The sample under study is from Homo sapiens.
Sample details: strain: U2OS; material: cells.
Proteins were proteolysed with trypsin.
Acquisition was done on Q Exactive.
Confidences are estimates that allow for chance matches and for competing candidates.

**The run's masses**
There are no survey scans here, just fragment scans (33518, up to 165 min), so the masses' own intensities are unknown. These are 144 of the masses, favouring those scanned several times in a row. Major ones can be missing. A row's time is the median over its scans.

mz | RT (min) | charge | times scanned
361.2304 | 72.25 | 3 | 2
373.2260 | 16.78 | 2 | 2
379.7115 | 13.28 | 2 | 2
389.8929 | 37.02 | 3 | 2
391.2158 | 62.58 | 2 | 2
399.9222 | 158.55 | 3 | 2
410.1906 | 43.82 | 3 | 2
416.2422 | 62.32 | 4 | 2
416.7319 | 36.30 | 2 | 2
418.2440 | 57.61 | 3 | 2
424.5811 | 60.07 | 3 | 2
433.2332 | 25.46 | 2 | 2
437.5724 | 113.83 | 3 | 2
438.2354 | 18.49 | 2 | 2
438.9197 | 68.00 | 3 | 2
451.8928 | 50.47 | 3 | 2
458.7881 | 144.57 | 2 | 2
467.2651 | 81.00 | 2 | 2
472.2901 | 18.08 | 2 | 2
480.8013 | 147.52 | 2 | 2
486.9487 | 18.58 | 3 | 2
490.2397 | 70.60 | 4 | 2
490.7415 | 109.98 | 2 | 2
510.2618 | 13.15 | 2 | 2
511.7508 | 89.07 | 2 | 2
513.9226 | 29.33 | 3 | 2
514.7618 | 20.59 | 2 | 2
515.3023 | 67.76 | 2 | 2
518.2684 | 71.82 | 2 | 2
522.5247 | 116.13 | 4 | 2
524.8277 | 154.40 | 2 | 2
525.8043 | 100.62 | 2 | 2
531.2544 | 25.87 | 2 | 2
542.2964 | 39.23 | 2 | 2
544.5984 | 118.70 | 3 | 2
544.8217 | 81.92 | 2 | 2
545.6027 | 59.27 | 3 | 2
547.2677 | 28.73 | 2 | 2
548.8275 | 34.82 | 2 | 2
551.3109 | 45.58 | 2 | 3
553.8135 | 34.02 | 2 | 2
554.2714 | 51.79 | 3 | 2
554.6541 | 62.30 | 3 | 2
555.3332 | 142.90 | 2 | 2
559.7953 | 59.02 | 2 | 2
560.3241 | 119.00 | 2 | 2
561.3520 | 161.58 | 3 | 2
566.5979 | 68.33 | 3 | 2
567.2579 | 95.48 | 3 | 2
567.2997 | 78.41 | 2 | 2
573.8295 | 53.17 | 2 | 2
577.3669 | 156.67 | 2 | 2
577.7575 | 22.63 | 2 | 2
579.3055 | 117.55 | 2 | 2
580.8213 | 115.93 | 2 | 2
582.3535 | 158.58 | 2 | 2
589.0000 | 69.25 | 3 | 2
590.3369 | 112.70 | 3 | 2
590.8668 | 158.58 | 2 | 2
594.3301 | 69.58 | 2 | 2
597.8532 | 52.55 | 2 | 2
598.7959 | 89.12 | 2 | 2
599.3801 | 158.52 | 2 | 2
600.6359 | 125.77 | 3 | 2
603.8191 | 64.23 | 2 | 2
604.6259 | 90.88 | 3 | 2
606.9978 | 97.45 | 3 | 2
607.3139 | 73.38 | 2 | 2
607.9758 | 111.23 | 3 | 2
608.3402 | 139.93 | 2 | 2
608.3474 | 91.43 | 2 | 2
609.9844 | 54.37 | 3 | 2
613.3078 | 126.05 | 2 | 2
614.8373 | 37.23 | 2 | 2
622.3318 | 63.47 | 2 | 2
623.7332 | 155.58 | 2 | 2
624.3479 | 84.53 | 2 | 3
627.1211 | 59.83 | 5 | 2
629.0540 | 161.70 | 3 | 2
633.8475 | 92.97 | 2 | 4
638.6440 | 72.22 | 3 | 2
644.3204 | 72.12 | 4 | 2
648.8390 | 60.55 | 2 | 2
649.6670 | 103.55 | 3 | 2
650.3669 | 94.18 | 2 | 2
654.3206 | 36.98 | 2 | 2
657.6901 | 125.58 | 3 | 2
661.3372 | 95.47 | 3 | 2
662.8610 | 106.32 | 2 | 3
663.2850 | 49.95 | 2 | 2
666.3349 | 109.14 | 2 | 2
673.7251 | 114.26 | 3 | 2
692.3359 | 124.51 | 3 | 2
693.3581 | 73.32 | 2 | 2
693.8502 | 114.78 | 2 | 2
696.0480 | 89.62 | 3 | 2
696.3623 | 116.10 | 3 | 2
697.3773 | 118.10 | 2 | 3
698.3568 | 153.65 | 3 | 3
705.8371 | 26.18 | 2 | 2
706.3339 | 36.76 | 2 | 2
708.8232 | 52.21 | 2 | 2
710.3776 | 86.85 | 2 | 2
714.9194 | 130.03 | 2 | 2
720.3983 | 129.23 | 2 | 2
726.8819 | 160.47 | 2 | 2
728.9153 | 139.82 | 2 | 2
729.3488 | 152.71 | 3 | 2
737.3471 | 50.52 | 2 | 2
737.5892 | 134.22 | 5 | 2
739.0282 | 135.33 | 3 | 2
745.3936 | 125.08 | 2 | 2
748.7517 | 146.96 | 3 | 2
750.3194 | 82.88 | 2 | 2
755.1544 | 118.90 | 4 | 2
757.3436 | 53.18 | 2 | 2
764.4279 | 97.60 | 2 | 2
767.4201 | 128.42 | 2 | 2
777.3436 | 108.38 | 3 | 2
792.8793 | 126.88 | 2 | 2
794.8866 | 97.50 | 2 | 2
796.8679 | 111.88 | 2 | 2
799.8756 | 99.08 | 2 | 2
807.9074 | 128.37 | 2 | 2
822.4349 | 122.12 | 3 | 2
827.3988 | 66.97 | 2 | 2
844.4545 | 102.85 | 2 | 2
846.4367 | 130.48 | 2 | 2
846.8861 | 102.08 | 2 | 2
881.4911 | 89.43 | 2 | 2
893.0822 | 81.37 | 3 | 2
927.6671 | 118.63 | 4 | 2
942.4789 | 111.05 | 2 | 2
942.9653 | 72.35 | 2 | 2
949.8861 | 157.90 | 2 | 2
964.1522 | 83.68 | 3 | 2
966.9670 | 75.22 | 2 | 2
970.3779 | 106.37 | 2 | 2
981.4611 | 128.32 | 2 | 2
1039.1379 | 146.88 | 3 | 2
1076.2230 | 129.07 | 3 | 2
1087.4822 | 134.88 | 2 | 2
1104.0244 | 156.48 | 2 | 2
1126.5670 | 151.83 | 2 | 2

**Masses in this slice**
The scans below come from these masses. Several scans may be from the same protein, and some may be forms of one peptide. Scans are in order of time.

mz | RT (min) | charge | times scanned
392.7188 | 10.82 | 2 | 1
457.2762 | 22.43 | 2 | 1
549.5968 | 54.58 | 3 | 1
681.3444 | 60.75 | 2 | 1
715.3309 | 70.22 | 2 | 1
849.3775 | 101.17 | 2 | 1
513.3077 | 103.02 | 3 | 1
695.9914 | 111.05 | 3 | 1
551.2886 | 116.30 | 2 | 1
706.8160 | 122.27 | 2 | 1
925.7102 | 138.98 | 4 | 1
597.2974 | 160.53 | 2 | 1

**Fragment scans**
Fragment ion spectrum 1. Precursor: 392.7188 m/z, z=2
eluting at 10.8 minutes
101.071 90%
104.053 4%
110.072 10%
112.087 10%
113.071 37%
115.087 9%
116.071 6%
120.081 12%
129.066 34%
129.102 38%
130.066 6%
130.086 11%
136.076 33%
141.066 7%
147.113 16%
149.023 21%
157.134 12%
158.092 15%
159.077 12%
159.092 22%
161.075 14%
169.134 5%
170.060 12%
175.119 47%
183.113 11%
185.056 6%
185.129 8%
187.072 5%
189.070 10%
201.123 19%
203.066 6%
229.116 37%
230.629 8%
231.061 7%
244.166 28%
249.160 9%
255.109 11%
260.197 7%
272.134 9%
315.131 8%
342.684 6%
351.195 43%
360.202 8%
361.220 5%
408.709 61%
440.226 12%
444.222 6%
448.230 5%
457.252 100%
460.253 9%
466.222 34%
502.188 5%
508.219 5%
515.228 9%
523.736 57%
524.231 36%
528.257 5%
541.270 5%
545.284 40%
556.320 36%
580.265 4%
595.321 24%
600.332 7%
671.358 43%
Ions assigned: y1 +R (175.12), y3 +AN (360.20), y4 +P (457.25), y5 +V (556.32), y6 +D (671.36), b2 +ID (229.12), y1-NH3 (158.09), y2-NH3 (272.13), y4-NH3 (440.23), a2 (201.12), imm(R-NH3) (112.09)
ID: IDVPANR [99%]

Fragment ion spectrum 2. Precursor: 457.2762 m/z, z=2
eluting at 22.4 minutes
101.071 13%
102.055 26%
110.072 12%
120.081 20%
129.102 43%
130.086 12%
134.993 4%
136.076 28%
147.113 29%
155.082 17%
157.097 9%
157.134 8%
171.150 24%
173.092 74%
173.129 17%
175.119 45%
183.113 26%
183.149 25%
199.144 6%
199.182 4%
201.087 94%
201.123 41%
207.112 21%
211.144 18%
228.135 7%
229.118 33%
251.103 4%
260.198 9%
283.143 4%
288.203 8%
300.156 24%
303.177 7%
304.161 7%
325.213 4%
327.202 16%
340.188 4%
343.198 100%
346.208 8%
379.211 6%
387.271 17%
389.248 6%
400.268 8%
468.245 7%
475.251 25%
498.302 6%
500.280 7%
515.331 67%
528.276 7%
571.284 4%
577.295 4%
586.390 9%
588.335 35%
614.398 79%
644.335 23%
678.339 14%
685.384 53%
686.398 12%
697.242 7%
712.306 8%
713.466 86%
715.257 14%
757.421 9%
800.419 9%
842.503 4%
Ions assigned: y1 +R (175.12), y2 +I (288.20), y3 +V (387.27), y4 +Q (515.33), y5 +V (614.40), y6 +V (713.47), y7 +E (842.50), b2 +AE (201.09), b3 +V (300.16), y4-NH3 (498.30), a2 (173.09), int(VVQ) (327.20), imm(Q) (101.07), imm(E) (102.06)
ID: AEVVQVIR [99%]

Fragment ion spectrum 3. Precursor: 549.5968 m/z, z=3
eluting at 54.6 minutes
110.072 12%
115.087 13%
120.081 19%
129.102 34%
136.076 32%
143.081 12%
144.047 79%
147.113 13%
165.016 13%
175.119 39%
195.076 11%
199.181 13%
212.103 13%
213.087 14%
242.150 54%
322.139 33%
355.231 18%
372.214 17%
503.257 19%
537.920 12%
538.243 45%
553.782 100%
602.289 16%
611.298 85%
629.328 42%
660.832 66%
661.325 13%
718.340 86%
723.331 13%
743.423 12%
Ions assigned: y1 +R (175.12), y8++ (503.26), y9++ +T (553.78), y10++ +D (611.30), y11++ +V (660.83), y12++ +D (718.34), b2 +NP (212.10), y10-H2O++ (602.29), b2-NH3 (195.08), int(PD) (213.09), imm(F) (120.08)
ID: NPDVDTSFLPDRDR [90%]

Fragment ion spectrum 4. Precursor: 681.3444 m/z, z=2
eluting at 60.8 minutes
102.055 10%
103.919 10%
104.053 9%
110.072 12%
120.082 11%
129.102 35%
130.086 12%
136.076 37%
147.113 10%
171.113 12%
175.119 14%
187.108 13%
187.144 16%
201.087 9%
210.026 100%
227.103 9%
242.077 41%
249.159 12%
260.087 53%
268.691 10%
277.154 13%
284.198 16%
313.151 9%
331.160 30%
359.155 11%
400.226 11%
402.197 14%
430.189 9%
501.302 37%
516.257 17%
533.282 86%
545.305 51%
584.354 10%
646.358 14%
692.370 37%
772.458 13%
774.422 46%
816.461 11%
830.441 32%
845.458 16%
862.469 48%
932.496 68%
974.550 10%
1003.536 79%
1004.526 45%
Ions assigned: y1 +R (175.12), y4 +PNF (533.28), y5 +L (646.36), y6 +Q (774.42), y7 +A (845.46), y8 +S (932.50), y9 +A (1003.54), b3 +GSD (260.09), b4 +V (359.16), b5 +A (430.19), y4-NH3 (516.26), b3-H2O (242.08), a4 (331.16), a5 (402.20), imm(F) (120.08)
ID: GSDVASAQLPNFR [99%]

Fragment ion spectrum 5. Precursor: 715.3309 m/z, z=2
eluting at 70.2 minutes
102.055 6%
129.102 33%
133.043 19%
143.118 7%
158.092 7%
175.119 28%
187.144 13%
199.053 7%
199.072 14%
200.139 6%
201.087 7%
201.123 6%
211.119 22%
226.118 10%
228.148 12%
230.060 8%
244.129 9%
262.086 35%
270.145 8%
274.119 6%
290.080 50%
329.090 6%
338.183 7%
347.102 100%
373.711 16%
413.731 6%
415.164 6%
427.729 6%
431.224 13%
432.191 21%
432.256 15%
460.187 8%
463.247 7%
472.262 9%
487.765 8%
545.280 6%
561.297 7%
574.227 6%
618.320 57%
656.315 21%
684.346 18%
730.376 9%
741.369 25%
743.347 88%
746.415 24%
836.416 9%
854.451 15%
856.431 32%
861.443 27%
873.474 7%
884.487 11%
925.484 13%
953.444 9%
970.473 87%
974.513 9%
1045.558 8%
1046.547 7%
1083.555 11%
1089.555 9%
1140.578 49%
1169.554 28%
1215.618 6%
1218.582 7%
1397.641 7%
Ions assigned: y1 +R (175.12), y2 +Y (338.18), y5 +GNF (656.32), y6 +S (743.35), y7 +I (856.43), y8 +N (970.47), y9 +I (1083.56), y10 +G (1140.58), b2 +C[Carbamidomethyl]E (290.08), b3 +G (347.10), b4 +I (460.19), b5 +N (574.23), y1-NH3 (158.09), y8-NH3 (953.44), b3-H2O (329.09), a1 (133.04), a2 (262.09), a4 (432.19), int(IS) (201.12), imm(E) (102.06)
ID: C[Carbamidomethyl]EGINISGNFYR [99%]
Another precursor seems to contribute: ARPFPDGLAEDIDKGEVSAR, 3+, precursor 715.03. Ions: y4 (432.26), y5 (561.30), y6 (618.32), b6 (684.35), b7 (741.37), y7 (746.42), b8 (854.45), y8 (861.44), b9 (925.48), y10 (1089.56), b11 (1169.55)

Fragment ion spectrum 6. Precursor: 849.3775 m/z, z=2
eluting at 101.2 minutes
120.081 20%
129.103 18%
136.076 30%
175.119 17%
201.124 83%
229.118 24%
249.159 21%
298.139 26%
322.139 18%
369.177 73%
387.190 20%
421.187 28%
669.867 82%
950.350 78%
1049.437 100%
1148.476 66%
Ions assigned: y1 +R (175.12), y3 +MD (421.19), y8 (950.35), y9 +V (1049.44), b2 +DL (229.12), b4 +SA (387.19), b3-H2O (298.14), b4-H2O (369.18), a2 (201.12), int(SAY) (322.14), imm(Y) (136.08)
ID: DLSAYVVNNADDMDR [90%]

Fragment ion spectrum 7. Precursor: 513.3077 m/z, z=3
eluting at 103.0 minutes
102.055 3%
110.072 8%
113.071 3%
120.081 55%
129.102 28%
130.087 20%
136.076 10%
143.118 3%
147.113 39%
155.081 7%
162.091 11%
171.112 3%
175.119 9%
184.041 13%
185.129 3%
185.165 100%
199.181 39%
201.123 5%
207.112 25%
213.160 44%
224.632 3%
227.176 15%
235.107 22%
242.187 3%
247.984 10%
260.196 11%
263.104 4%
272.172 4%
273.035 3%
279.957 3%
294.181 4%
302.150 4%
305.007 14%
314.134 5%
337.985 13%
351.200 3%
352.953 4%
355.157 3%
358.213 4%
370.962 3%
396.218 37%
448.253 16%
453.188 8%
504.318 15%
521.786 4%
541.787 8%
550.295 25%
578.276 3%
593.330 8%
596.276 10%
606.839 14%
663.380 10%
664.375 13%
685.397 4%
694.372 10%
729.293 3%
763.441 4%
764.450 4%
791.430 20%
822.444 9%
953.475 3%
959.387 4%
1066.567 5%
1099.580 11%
Ions assigned: y1 +K (147.11), y2 +L (260.20), y4 +PF (504.32), y9++ (521.79), y10 +G (1099.58), y10++ (550.30), y11++ +I (606.84), y12++ +L (663.38), b2 +LV (213.16), y1-H2O (129.10), y1-NH3 (130.09), y2-H2O (242.19), y10-NH3++ (541.79), a2 (185.17), int(IG-CO) (143.12), int(IG) (171.11), int(LI-CO) (199.18), int(SL) (201.12), int(LI) (227.18), int(LPF) (358.21), imm(H) (110.07), imm(F) (120.08)
ID: LVLIGSNHSLPFLK [99%]

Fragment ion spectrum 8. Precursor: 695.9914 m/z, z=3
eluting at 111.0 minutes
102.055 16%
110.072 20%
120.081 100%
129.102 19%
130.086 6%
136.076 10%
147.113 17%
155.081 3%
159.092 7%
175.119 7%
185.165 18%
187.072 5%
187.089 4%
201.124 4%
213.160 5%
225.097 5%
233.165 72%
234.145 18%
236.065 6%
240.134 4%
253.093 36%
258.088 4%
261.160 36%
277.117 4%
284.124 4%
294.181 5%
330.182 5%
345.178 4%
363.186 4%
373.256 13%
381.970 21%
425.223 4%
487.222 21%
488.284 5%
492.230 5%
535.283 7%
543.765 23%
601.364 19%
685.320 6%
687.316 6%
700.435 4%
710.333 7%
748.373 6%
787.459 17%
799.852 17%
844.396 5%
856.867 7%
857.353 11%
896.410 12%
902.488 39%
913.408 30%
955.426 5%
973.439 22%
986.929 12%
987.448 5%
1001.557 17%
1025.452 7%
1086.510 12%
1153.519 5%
Ions assigned: y1 +K (147.11), y2 +S (234.15), y3 +E (363.19), y4 +E (492.23), y6 +AF (710.33), y7 +W (896.41), y8 +E (1025.45), y14++ (856.87), y15++ +L (913.41), y16++ +F (986.93), b2 +LF (261.16), y1-H2O (129.10), y1-NH3 (130.09), y3-H2O (345.18), a2 (233.17), int(GE) (187.07), int(FE) (277.12), imm(E) (102.06), imm(F) (120.08), imm(W) (159.09)
ID: LFLDGEEEKEWAFEESK [99%]

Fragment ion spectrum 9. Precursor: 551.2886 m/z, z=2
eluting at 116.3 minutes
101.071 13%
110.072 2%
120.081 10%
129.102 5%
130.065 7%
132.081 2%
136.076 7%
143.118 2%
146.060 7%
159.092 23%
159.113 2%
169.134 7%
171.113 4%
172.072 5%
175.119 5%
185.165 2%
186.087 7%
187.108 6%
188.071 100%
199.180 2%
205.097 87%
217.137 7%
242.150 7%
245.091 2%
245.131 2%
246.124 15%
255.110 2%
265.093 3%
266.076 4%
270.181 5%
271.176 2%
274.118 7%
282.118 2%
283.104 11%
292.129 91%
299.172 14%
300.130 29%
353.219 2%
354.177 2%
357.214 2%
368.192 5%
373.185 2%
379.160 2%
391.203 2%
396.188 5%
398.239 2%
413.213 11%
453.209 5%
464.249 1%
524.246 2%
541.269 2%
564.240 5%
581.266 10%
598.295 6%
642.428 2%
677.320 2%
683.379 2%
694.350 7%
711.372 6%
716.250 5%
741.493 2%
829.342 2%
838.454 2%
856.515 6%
Ions assigned: y1 +W (205.10), y2 +S (292.13), b3 +QAV (299.17), b7 (711.37), y2-H2O (274.12), y3-H2O (373.19), b7-NH3 (694.35), a1 (101.07), a3 (271.18), a7 (683.38), int(AV-CO) (143.12), int(VS-CO) (159.11), int(AV) (171.11), int(VS) (187.11), int(IQ) (242.15), int(VGI) (270.18), int(VGIQ) (398.24), int(GIQN) (413.21), imm(W) (159.09)
ID: QAVGIQNVSW [55%]

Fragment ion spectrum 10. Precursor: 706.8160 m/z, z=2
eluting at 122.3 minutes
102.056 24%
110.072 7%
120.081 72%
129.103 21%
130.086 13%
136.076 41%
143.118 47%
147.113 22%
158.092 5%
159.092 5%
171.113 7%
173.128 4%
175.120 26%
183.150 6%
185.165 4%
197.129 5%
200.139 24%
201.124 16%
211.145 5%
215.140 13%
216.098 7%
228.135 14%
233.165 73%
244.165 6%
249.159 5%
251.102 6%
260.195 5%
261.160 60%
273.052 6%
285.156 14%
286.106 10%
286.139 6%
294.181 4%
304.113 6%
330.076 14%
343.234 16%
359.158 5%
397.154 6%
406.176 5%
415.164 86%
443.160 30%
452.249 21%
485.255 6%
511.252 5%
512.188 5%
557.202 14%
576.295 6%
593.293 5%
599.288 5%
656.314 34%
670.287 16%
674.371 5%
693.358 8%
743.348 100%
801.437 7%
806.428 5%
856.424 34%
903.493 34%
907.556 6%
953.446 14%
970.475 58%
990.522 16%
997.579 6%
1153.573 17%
Against scan 5, the neutral mass is about 17.03 Da lighter. Recurring here: scan 5's y1, y5, y6, y7 and y8. Shifted by that mass: scan 5's b2 to 273.05, b3 to 330.08, b4 to 443.16, b5 to 557.20.
Ions assigned: y1 +R (175.12), y3 +FY (485.26), y4 +N (599.29), y5 +G (656.31), y6 +S (743.35), y7 +I (856.42), y8 +N (970.48), b2 +C[Pyro-carbamidomethyl]E (273.05), b3 +G (330.08), b4 +I (443.16), b5 +N (557.20), b6 +I (670.29), y1-NH3 (158.09), y8-NH3 (953.45), a4 (415.16), int(GI-CO) (143.12), int(GI) (171.11), int(IS-CO) (173.13), int(IN-CO) (200.14), int(IS) (201.12), int(IN) (228.14), int(GIN) (285.16), imm(E) (102.06), imm(F) (120.08), imm(Y) (136.08)
ID: C[Pyro-carbamidomethyl]EGINISGNFYR [75%]

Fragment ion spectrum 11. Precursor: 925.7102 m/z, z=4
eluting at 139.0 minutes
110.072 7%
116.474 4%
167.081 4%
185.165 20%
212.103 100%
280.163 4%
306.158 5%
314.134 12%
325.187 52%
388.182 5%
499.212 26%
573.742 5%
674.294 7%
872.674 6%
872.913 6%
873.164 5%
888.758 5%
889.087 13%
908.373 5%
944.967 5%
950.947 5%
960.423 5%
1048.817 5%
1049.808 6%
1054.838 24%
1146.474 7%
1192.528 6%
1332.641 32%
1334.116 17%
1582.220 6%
Ions assigned: y2 +MR (306.16), y7 (908.37), y9 +HT (1146.47), y9++ (573.74), y23++ (1332.64), y23+++ (888.76), y28+++ (1054.84), y5-H2O (674.29), a2 (185.17), int(PSE) (314.13), int(IPN) (325.19), int(PSEGQ) (499.21), imm(H) (110.07), y23+++ isotope (889.09)
ID: VIPNLPSEGQPALVEVHSMEALLQHTSEQEEMR via the M+1 peak [60%]

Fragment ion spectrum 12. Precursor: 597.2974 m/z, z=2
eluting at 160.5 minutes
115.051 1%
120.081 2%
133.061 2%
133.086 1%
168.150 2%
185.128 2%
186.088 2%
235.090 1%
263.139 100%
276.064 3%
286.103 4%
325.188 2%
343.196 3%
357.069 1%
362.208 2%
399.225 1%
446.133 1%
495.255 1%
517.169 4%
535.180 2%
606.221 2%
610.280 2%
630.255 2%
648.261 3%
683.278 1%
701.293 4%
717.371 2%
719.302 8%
Ions assigned: y2 +PF (263.14), y3 +V (362.21), b2 +DC[Carbamidomethyl] (276.06), b5 +TSA (535.18), b6 +L (648.26), b7 +A (719.30), b4-H2O (446.13), b5-H2O (517.17), b6-H2O (630.26), b7-H2O (701.29), int(AL) (185.13), int(SALA) (343.20), imm(F) (120.08)
ID: DC[Carbamidomethyl]TSALALVPF [99%]

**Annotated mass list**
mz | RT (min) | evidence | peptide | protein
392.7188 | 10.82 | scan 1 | IDVPANR | FARSB
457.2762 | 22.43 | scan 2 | AEVVQVIR | CCDC86
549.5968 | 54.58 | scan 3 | NPDVDTSFLPDRDR | FAM50A (or a close relative)
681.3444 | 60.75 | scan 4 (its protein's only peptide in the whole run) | GSDVASAQLPNFR | SPOUT1 (rests on one peptide)
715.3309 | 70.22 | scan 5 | C[Carbamidomethyl]EGINISGNFYR | RPL13A
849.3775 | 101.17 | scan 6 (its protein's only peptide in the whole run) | DLSAYVVNNADDMDR | KIF3A (rests on one peptide)
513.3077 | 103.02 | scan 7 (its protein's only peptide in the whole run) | LVLIGSNHSLPFLK | SEC16A (rests on one peptide)
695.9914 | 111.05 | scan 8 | LFLDGEEEKEWAFEESK | AASDHPPT
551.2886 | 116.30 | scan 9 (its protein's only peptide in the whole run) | QAVGIQNVSW (uncertain) | COQ6, if the peptide is right (rests on one peptide)
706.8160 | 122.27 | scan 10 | C[Pyro-carbamidomethyl]EGINISGNFYR (uncertain) | RPL13A, if the peptide is right
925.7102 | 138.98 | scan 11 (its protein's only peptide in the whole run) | VIPNLPSEGQPALVEVHSMEALLQHTSEQEEMR via the M+1 peak (uncertain) | SEC16A, if the peptide is right (rests on one peptide)
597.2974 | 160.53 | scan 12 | DC[Carbamidomethyl]TSALALVPF | TOMM34